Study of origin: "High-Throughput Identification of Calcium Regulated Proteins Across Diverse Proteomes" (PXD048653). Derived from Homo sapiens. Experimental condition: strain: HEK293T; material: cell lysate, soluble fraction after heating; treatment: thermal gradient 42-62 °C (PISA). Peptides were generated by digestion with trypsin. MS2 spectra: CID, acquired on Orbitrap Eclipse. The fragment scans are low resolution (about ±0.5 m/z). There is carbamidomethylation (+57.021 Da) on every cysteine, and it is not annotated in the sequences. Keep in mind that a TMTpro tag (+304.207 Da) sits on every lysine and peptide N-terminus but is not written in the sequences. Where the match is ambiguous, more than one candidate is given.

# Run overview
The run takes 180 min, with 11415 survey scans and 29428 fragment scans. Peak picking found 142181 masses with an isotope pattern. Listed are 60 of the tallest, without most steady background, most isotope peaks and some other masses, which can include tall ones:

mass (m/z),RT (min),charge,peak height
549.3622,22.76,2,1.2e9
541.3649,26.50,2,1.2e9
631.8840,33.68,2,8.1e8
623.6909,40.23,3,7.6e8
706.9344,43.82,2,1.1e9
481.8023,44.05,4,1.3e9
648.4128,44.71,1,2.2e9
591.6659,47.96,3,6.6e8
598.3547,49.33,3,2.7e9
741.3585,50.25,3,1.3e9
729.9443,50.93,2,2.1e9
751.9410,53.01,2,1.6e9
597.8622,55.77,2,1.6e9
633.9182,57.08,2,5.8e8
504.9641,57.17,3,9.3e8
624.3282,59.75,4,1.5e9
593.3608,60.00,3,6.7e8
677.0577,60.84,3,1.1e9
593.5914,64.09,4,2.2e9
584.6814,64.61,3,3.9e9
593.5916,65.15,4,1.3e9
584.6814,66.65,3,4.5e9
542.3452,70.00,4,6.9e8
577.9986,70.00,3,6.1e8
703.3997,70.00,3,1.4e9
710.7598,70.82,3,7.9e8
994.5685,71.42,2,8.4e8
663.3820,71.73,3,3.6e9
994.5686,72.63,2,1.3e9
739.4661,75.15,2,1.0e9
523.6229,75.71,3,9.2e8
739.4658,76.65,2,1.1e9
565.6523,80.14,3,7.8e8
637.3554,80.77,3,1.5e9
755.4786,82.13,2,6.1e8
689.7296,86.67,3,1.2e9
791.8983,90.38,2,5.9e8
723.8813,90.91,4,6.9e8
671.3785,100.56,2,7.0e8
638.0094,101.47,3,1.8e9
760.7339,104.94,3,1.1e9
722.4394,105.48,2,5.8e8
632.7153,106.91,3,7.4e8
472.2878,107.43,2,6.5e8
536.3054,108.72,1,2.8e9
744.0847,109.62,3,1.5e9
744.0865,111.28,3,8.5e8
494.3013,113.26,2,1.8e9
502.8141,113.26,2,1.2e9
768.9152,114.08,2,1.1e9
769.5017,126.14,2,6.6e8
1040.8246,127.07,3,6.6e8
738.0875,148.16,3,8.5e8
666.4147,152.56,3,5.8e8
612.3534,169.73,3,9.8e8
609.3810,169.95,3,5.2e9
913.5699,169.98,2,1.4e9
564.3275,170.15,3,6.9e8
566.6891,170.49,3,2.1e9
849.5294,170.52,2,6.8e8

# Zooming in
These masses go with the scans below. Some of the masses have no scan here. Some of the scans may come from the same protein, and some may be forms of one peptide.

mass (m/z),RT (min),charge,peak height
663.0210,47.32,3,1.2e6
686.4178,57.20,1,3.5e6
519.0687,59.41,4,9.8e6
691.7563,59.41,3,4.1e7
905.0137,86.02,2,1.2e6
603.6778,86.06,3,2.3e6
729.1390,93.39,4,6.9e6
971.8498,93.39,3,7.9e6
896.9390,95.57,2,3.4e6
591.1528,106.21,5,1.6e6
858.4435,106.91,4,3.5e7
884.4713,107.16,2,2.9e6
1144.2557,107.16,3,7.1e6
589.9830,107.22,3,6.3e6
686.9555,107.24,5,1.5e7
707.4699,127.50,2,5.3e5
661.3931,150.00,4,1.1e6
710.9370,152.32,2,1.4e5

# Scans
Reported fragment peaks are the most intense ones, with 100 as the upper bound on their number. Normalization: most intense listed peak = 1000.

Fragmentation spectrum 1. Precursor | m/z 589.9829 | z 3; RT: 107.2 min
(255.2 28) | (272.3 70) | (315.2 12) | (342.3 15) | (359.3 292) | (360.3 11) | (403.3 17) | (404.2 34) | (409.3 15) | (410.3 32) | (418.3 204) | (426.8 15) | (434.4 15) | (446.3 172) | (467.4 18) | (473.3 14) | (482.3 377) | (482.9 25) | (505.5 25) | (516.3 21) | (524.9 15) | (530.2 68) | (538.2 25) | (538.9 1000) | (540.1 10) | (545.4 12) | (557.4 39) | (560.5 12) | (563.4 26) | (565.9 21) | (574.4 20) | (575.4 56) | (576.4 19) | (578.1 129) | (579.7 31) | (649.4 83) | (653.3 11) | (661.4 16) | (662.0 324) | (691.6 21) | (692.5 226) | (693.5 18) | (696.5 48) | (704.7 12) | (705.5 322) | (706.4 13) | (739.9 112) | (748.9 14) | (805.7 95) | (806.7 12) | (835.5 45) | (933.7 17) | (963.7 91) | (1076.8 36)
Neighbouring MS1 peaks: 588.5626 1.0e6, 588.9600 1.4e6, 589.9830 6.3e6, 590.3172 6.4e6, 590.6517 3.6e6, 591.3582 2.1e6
Ions assigned:
272.3,y2+ +PR
359.3,y3+ +S
446.3,y4+ +S
692.5,y6+ +VF
805.7,y7+ +L
505.5,b2+ +EA
649.4,b4+ +SG
835.5,b5+ +W
418.3,b5++
963.7,b6+ +Q
482.3,b6++
1076.8,b7+ +L
538.9,b7++
662.0,b9++ +VF
705.5,b10++ +S
255.2,y2-NH3+
696.5,b10-H2O++
739.9,b11-H2O++
360.3,y3+ iso1
693.5,y6+ iso1
806.7,y7+ iso1
Top candidate: EASGWQLVFSSPR
Posterior probability: 99%
Protein: SH3KBP1-binding protein 1 (SHKBP1, Q8TBC3)

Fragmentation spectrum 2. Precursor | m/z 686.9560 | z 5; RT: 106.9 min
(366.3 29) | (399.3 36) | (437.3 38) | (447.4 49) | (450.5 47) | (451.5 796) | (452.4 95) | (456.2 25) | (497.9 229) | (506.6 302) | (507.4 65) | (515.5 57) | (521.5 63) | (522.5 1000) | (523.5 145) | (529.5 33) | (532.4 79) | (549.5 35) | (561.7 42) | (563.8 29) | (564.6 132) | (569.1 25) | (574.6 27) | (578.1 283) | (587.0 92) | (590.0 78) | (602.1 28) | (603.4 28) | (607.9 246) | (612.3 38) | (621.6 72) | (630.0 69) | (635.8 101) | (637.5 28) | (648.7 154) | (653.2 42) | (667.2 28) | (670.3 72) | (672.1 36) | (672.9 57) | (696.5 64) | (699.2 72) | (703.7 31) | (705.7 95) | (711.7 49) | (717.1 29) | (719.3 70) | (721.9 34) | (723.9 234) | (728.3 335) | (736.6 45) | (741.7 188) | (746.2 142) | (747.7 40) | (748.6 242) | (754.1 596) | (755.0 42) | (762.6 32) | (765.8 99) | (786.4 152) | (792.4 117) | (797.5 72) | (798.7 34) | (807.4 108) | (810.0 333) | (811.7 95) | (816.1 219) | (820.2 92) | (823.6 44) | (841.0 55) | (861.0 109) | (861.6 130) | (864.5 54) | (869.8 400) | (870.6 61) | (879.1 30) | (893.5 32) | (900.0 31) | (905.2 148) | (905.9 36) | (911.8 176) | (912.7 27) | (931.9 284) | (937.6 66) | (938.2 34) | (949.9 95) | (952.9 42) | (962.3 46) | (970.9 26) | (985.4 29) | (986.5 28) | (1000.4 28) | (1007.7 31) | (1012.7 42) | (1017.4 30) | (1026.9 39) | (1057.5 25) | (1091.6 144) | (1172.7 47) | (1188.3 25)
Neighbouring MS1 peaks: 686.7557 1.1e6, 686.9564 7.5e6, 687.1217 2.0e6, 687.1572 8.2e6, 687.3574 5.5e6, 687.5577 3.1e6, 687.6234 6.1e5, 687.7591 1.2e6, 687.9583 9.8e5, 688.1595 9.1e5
Ions assigned:
451.5,y1+ +K
522.5,y2+ +A
621.6,y3+ +V
736.6,y4+ +D
823.6,y5+ +S
754.1,y15+++
807.4,y16+++ +C
549.5,b2+ +DE
696.5,b3+ +F
797.5,b4+ +T
1012.7,b6+ +NT
1172.7,b7+ +C
587.0,b7++
452.4,y1+ iso1
523.5,y2+ iso1
798.7,b4+ iso1
Top candidate: DEFTNTCPSDKEVEIAYSDVAK
Posterior probability: 99%
Protein: Chloride intracellular channel protein 4 (CLIC4, Q9Y696)

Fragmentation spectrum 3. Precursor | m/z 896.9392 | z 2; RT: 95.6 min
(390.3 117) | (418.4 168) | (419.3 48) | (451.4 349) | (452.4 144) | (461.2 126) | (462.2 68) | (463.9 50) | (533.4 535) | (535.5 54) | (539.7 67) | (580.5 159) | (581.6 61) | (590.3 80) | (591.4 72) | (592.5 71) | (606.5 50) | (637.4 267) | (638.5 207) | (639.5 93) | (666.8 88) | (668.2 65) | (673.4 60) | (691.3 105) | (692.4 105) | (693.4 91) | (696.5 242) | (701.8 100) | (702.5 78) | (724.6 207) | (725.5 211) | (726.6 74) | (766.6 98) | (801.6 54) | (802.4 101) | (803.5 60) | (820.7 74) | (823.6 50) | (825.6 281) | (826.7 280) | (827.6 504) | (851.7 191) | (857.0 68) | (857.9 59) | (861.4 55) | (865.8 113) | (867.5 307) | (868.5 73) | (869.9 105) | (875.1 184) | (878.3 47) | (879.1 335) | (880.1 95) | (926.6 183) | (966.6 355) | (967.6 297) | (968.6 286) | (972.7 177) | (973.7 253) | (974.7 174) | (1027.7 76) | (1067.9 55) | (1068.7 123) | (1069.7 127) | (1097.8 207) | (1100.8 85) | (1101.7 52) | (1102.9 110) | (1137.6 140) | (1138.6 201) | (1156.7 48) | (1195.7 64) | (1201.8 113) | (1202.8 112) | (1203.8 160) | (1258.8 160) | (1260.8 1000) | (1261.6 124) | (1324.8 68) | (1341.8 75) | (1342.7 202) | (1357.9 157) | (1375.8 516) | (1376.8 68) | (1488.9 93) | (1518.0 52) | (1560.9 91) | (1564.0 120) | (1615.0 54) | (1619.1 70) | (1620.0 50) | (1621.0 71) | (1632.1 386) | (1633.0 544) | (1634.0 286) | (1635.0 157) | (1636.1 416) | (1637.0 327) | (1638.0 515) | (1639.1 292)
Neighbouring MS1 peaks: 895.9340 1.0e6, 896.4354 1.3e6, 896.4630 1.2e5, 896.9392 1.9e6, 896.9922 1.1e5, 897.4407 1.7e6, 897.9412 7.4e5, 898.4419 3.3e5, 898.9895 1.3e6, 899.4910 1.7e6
Ions assigned:
535.5,y4+
606.5,y5+ +A
766.6,y6+ +C
867.5,y7+ +T
966.6,y8+ +V
1097.8,y9+ +M
1260.8,y10+ +Y
1375.8,y11+ +D
418.4,b1+ +L
533.4,b2+ +D
696.5,b3+ +Y
827.6,b4+ +M
926.6,b5+ +V
1027.7,b6+ +T
1258.8,b8+ +CA
1357.9,b9+ +V
1518.0,b10+ +C
1619.1,b11+ +T
390.3,a1+
868.5,y7+ iso1
1261.6,y10+ iso1
1376.8,y11+ iso1
1620.0,b11+ iso1
Top candidate: LDYMVTCAVCTR
Posterior probability: 99%
Protein: Uncharacterized protein KIAA0930 (KIAA0930, Q6ICG6)

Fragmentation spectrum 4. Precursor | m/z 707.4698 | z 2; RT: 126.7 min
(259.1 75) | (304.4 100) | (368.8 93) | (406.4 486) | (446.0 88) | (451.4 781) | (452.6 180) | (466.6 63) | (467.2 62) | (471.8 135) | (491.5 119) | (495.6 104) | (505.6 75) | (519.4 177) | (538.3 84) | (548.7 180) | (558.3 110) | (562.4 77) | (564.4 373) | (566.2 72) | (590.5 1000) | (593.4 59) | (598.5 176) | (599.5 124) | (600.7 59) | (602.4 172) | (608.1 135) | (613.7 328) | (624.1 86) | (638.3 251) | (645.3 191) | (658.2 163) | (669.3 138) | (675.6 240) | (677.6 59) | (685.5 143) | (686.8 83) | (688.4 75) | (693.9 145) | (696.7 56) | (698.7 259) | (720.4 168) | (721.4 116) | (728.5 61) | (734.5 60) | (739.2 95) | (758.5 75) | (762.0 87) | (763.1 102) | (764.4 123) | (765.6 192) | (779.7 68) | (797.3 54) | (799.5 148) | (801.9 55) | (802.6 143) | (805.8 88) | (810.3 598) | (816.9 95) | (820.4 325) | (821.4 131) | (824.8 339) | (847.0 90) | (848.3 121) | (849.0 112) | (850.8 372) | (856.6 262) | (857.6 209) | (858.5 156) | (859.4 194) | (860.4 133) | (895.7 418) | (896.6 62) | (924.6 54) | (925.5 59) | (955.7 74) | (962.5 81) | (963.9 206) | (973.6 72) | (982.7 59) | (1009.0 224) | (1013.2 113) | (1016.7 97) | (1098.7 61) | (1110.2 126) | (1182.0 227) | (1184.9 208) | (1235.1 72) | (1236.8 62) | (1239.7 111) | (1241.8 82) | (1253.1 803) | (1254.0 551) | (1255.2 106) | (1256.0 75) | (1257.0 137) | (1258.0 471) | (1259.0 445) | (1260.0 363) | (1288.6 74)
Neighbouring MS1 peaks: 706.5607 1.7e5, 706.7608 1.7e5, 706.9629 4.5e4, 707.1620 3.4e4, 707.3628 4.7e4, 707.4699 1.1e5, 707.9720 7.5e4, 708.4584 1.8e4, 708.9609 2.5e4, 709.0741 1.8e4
Ions assigned:
451.4,y1+ +K
564.4,y2+ +L
677.6,y3+ +L
824.8,y4+ +F
895.7,y5+ +A
1009.0,y6+ +I
406.4,b1+ +T
519.4,b2+ +I
590.5,b3+ +A
850.8,b5+ +FL
963.9,b6+ +L
491.5,a2+
562.4,a3+
698.7,parent-H2O++
452.6,y1+ iso1
896.6,y5+ iso1
Top candidate: TIAFLLK
Posterior probability: 95%
Protein: Mirror-image polydactyly gene 1 protein (MIPOL1, Q8TD10)

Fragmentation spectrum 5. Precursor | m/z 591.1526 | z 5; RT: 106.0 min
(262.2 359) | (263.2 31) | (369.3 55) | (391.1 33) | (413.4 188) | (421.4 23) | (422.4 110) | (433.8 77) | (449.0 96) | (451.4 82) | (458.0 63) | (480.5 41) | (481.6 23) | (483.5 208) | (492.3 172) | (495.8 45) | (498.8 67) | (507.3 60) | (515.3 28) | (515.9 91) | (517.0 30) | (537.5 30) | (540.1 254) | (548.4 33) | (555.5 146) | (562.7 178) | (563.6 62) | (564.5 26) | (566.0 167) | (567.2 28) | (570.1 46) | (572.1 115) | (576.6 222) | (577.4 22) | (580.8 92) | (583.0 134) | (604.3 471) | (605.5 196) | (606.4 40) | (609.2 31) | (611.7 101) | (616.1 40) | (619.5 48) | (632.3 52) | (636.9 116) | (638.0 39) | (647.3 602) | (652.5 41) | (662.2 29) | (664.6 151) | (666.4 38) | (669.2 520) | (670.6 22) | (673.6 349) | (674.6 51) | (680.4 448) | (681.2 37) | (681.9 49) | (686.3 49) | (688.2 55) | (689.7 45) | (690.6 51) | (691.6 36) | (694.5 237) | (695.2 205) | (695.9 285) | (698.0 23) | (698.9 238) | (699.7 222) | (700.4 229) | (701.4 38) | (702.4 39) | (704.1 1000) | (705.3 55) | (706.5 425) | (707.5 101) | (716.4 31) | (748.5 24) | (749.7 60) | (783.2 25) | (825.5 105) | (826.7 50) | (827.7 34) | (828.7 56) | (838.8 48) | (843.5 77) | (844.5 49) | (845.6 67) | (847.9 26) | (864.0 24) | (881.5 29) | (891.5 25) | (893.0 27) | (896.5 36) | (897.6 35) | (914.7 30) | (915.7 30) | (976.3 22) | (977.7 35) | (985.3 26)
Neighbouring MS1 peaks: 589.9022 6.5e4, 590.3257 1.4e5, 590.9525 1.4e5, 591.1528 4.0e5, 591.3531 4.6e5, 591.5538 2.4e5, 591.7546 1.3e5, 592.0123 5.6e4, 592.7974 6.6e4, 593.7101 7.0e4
Ions assigned:
262.2,y2+ +SR
492.3,y4+ +TE
706.5,y6+ +TL
843.5,y7+ +H
422.4,y7++
914.7,y8+ +A
572.1,y10++ +EV
483.5,b3++ +KEV
540.1,b4++ +I
647.3,b9+++
680.4,b10+++ +V
704.1,b11+++ +A
825.5,y7-H2O+
707.5,y6+ iso1
826.7,y7-H2O+ iso1
844.5,y7+ iso1
Top candidate: KEVIIAKDEVAHTLTESR
Posterior probability: 99%
Protein: RAC-gamma serine/threonine-protein kinase (AKT3, Q9Y243)

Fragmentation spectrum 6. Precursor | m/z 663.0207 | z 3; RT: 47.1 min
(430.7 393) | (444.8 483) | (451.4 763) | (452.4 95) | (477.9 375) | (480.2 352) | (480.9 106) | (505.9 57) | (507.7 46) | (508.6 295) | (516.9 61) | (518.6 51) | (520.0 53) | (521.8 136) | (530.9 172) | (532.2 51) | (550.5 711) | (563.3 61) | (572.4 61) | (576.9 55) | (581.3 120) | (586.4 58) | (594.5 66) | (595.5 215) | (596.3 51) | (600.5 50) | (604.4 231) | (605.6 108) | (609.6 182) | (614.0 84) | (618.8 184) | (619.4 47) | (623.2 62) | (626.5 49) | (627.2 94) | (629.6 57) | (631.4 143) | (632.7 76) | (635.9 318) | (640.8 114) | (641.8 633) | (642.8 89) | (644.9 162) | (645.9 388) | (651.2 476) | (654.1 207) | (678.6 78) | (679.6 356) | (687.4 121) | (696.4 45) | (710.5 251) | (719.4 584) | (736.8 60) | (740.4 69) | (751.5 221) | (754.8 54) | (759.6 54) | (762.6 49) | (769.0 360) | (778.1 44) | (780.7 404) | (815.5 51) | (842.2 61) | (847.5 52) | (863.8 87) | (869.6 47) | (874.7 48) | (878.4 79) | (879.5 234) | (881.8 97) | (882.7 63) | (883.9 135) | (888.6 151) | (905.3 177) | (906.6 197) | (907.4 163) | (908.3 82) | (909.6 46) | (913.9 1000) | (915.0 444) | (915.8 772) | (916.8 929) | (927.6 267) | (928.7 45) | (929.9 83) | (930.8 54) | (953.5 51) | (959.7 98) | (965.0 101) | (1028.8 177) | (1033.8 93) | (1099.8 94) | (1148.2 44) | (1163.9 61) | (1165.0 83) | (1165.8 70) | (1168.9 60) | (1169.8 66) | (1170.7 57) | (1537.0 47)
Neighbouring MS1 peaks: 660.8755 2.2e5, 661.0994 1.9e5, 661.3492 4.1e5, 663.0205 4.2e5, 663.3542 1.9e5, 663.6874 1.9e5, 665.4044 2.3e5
Ions assigned:
451.4,y1+ +K
550.5,y2+ +V
679.6,y3+ +E
780.7,y4+ +T
927.6,y5+ +M(+15.99)
1028.8,y6+ +T
1099.8,y7+ +A
618.8,y8++ +H
751.5,b3+ +LW(+31.99)D
888.6,b4+ +H
444.8,b4++
959.7,b5+ +A
480.2,b5++
530.9,b6++ +T
604.4,b7++ +M(+15.99)
719.4,b9++ +TE
1537.0,b10+ +V
769.0,b10++
762.6,y4-H2O+
909.6,y5-H2O+
595.5,b7-H2O++
710.5,b9-H2O++
452.4,y1+ iso1
928.7,y5+ iso1
Top candidate: LW(+31.99)DHATM(+15.99)TEVK
Posterior probability: 85%
Protein: Serine-threonine kinase receptor-associated protein (STRAP, Q9Y3F4)

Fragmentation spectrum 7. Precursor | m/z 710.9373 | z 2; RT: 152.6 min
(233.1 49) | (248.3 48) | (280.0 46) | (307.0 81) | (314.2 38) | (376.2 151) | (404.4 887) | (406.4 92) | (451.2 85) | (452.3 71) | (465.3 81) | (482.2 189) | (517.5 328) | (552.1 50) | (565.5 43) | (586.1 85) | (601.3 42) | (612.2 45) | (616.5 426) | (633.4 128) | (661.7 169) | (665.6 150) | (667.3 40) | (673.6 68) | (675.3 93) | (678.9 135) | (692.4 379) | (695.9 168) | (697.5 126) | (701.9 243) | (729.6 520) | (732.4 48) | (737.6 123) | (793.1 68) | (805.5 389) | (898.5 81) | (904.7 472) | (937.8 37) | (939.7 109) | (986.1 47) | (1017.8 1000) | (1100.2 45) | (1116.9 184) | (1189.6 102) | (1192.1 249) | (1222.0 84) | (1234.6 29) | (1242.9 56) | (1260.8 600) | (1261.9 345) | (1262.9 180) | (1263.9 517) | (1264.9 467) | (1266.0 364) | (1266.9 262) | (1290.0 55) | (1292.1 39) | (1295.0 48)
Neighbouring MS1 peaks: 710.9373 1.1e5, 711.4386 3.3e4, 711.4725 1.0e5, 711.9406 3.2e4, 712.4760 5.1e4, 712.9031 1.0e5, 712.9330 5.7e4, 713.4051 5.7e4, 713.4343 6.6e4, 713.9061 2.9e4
Ions assigned:
482.2,y3+ +CFR
692.4,y5+ +PI
805.5,y6+ +I
904.7,y7+ +V
1017.8,y8+ +L
404.4,b1+ +V
517.5,b2+ +L
616.5,b3+ +V
729.6,b4+ +I
939.7,b6+ +PI
465.3,y3-NH3+
675.3,y5-NH3+
376.2,a1+
701.9,parent-H2O++
Top candidate: VLVIPICFR
Posterior probability: 99%
Protein: Leucine-rich repeat and calponin homology domain-containing protein 1 (LRCH1, Q9Y2L9)

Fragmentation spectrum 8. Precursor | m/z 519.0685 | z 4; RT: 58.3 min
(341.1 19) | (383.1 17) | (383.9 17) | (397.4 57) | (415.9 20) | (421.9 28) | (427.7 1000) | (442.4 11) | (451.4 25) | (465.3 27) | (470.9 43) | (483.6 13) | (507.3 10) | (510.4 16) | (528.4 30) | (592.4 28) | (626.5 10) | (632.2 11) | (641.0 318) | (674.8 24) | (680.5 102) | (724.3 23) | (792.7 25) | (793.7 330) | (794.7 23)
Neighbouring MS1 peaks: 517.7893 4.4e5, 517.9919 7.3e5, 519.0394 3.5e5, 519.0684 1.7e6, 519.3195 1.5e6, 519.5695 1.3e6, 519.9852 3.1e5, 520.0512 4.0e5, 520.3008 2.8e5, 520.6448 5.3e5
Ions assigned:
451.4,y1+ +K
470.9,y3++ +GK
528.4,y4++ +D
592.4,y5++ +Q
641.0,y6++ +P
427.7,y6+++
680.5,b3+ +EVF
793.7,b4+ +I
794.7,b4+ iso1
Top candidate: EVFIPQDGKK
Posterior probability: 99%
Protein: Cysteine--tRNA ligase, cytoplasmic (CARS1, P49589)

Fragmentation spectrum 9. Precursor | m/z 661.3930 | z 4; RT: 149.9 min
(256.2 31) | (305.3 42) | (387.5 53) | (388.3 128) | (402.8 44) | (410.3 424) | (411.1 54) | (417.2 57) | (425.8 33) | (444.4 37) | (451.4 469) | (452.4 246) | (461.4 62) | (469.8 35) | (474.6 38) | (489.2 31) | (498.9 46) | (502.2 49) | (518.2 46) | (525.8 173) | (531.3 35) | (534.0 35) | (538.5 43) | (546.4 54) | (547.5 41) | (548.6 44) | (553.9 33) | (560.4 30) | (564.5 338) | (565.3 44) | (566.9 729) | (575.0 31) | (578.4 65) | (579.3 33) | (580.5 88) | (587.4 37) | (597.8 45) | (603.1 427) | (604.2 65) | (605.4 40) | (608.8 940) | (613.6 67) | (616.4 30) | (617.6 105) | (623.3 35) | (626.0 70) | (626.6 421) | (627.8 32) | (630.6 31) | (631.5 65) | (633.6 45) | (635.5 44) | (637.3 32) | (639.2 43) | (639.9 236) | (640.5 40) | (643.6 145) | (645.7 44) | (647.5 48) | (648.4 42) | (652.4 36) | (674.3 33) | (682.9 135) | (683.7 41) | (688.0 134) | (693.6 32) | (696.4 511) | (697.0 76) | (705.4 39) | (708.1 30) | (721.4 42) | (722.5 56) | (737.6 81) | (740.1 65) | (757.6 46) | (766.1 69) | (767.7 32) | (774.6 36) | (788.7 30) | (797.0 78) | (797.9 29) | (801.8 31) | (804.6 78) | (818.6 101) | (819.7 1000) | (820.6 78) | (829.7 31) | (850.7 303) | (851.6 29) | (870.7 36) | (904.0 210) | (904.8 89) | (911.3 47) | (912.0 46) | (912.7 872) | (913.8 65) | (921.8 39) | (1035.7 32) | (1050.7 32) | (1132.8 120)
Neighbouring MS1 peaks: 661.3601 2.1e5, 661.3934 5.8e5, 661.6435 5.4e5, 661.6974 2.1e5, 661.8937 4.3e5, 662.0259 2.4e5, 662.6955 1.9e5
Ions assigned:
451.4,y1+ +K
564.5,y2+ +L
635.5,y3+ +A
722.5,y4+ +S
819.7,y5+ +P
410.3,y5++
626.6,y6++ +K
682.9,y7++ +L
578.4,b2+ +SW
804.6,b4+ +PE
1050.7,b6+ +VF
639.9,b8++ +NN
696.4,b9++ +L
912.7,b10++ +K
617.6,y3-H2O+
647.5,a3+
525.8,b6++ or y9-H2O+++
904.0,b10-H2O++ or b10-NH3++
579.3,b2+ iso1
820.6,y5+ iso1
Top candidate: SWPEVFNNLKPSALK
Posterior probability: 99%
Protein: Alpha-tocopherol transfer protein-like (TTPAL, Q9BTX7)

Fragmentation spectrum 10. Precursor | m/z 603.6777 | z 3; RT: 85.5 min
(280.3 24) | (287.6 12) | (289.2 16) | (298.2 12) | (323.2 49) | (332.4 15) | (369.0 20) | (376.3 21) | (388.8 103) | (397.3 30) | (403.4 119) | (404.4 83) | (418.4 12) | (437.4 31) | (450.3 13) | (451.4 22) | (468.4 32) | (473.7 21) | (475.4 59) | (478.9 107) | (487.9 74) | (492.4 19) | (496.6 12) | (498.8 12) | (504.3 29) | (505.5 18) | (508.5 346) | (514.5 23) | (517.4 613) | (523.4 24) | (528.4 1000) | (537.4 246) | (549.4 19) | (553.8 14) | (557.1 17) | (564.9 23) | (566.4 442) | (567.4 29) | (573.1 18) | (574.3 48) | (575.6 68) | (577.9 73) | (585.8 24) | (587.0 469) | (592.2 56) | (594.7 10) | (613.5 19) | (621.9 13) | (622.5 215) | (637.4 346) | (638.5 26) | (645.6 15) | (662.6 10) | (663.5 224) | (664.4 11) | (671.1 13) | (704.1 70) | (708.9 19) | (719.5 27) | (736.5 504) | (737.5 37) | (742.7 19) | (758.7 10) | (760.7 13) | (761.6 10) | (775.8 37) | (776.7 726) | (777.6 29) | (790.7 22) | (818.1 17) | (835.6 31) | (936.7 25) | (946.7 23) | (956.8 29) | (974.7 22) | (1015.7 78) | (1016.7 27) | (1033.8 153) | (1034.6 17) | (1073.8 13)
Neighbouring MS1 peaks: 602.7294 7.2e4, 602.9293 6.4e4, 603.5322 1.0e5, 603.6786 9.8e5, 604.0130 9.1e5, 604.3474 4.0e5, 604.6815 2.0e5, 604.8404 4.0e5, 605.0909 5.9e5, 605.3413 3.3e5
Ions assigned:
403.4,y3+ +NNR
566.4,y4+ +Y
637.4,y5+ +A
736.5,y6+ +V
835.6,y7+ +V
936.7,y8+ +T
1033.8,y9+ +P
517.4,y9++
663.5,b4+
776.7,b5+ +L
388.8,b5++
974.7,b7+ +PT
487.9,b7++
537.4,b8++ +V
587.0,b9++ +V
622.5,b10++ +A
704.1,b11++ +Y
719.5,y6-NH3+
508.5,y9-H2O++
478.9,b7-H2O++
528.4,b8-H2O++
567.4,y4+ iso1
638.5,y5+ iso1
664.4,b4+ iso1
737.5,y6+ iso1
777.6,b5+ iso1
1034.6,y9+ iso1
Top candidate: SISALPTVVAYNNR
Posterior probability: 99%
Protein: Sperm-associated antigen 1 (SPAG1, Q07617)

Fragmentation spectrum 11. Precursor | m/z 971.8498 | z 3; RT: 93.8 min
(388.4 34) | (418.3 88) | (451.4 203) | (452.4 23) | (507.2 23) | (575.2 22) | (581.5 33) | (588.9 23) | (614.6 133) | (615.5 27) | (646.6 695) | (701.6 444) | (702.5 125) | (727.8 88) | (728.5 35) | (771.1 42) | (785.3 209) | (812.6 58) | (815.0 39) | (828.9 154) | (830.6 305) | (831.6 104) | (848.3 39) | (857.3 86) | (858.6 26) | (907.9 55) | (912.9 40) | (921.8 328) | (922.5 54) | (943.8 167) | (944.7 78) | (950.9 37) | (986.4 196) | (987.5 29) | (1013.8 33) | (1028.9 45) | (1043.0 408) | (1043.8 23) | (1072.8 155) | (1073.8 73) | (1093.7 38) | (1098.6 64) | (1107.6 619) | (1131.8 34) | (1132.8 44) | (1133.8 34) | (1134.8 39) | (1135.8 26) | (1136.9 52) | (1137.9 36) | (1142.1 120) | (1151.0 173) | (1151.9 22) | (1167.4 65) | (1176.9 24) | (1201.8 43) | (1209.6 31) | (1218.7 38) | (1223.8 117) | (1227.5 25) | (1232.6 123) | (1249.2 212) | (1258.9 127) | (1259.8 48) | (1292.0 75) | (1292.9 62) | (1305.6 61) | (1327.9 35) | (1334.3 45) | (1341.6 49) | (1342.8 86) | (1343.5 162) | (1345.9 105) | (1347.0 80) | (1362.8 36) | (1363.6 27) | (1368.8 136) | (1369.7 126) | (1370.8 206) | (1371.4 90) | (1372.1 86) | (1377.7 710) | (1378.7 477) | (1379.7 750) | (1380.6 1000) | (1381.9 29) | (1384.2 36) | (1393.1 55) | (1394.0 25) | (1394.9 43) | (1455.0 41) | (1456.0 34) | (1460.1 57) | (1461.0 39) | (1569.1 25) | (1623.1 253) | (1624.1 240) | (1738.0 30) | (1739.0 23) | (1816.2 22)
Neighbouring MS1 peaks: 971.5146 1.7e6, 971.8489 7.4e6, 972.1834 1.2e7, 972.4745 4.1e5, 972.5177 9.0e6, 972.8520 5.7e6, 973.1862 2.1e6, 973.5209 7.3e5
Ions assigned:
451.4,y1+ +K
614.6,y2+ +Y
701.6,y3+ +S
830.6,y4+ +E
943.8,y5+ +L
1072.8,y6+ +E
1201.8,y7+ +E
1258.9,y8+ +G
1345.9,y9+ +S
1623.1,y11+ +YN
1738.0,y12+ +D
1167.4,y14++ +KY
418.3,b1+ +L
581.5,b2+ +Y
1013.8,b3+ +K
1176.9,b4+ +Y
1292.0,b5+ +D
646.6,b5++
1455.0,b6+ +Y
1569.1,b7+ +N
785.3,b7++
828.9,b8++ +S
857.3,b9++ +G
921.8,b10++ +E
986.4,b11++ +E
1043.0,b12++ +L
1151.0,b14++ +ES
452.4,y1+ iso1
615.5,y2+ iso1
702.5,y3+ iso1
831.6,y4+ iso1
944.7,y5+ iso1
1073.8,y6+ iso1
1259.8,y8+ iso1
1292.9,b5+ iso1
1347.0,y9+ iso1
1456.0,b6+ iso1
1624.1,y11+ iso1
1739.0,y12+ iso1
Top candidate: LYKYDYNSGEELESYK
Posterior probability: 99%
Protein: Serine-threonine kinase receptor-associated protein (STRAP, Q9Y3F4)

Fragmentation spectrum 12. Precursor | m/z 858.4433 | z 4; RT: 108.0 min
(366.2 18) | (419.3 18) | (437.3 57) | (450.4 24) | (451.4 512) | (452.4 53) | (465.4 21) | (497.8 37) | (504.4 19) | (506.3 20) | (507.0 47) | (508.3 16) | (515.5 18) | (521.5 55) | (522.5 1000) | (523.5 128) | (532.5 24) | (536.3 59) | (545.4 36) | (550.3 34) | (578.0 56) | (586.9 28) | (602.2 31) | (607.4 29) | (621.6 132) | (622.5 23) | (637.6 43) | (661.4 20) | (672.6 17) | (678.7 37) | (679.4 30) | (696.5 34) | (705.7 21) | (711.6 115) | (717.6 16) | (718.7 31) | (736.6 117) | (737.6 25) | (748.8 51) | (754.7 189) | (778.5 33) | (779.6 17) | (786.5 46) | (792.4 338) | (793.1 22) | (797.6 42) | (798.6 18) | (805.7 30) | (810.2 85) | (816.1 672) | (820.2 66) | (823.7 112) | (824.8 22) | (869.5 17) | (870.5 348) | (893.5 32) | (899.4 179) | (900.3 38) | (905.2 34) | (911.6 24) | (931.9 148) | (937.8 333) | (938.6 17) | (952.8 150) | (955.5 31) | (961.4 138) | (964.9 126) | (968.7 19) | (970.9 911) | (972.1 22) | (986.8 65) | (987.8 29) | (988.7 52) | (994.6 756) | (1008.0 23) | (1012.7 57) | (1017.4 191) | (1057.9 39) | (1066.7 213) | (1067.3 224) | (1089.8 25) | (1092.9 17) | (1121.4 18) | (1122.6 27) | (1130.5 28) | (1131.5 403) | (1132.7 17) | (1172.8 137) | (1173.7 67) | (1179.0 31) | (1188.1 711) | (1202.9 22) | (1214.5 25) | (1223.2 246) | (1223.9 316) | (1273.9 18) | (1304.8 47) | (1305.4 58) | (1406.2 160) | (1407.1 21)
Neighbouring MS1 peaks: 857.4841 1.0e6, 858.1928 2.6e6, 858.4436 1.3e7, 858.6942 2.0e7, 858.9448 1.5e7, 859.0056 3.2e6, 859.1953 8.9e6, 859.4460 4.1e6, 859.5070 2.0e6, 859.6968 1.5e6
Same neutral mass as scan 2, in a different charge state. Recurring here: scan 2's b4+, b6+, b7+, y1+, y2+, y3+, y4+ and y5+.
Ions assigned:
451.4,y1+ +K
522.5,y2+ +A
621.6,y3+ +V
736.6,y4+ +D
823.7,y5+ +S
1130.5,y15++
696.5,b3+ +DEF
797.6,b4+ +T
911.6,b5+ +N
1012.7,b6+ +T
1172.8,b7+ +C
952.8,b11++
1017.4,b12++ +E
1066.7,b13++ +V
1131.5,b14++ +E
1188.1,b15++ +I
1223.2,b16++ +A
1304.8,b17++ +Y
893.5,b5-H2O+
994.6,b6-H2O+
521.5,a2+
452.4,y1+ iso1
523.5,y2+ iso1
622.5,y3+ iso1
737.6,y4+ iso1
798.6,b4+ iso1
824.8,y5+ iso1
1173.7,b7+ iso1
Top candidate: DEFTNTCPSDKEVEIAYSDVAK
Posterior probability: 99%
Protein: Chloride intracellular channel protein 4 (CLIC4, Q9Y696)

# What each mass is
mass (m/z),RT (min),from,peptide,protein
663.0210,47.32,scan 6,LW(+31.99)DHATM(+15.99)TEVK,STRAP
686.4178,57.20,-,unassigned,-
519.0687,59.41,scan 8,EVFIPQDGKK,CARS1
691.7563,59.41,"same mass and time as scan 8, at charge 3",EVFIPQDGKK,CARS1
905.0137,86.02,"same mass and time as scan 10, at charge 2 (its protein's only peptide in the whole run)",SISALPTVVAYNNR,SPAG1 (rests on one peptide)
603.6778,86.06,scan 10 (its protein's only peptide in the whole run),SISALPTVVAYNNR,SPAG1 (rests on one peptide)
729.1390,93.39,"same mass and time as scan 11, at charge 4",LYKYDYNSGEELESYK,STRAP
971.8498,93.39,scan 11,LYKYDYNSGEELESYK,STRAP
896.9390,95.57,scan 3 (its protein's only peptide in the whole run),LDYMVTCAVCTR,KIAA0930 (rests on one peptide)
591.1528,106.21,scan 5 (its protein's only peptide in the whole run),KEVIIAKDEVAHTLTESR,AKT3 (rests on one peptide)
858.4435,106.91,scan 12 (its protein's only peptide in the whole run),DEFTNTCPSDKEVEIAYSDVAK,CLIC4 (rests on one peptide)
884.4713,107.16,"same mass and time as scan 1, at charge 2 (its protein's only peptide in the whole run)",EASGWQLVFSSPR,SHKBP1 (rests on one peptide)
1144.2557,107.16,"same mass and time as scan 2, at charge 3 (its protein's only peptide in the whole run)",DEFTNTCPSDKEVEIAYSDVAK,CLIC4 (rests on one peptide)
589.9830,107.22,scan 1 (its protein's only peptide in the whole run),EASGWQLVFSSPR,SHKBP1 (rests on one peptide)
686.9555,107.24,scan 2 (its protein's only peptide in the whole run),DEFTNTCPSDKEVEIAYSDVAK,CLIC4 (rests on one peptide)
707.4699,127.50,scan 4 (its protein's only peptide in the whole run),TIAFLLK,MIPOL1 (rests on one peptide)
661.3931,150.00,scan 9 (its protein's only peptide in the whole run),SWPEVFNNLKPSALK,TTPAL (rests on one peptide)
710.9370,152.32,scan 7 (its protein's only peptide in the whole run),VLVIPICFR,LRCH1 (rests on one peptide)

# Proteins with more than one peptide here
- Scans 6 and 11: 2 peptides of Serine-threonine kinase receptor-associated protein (STRAP, Q9Y3F4). These scans cover residues 168-178 and 247-262 of its 350 residues.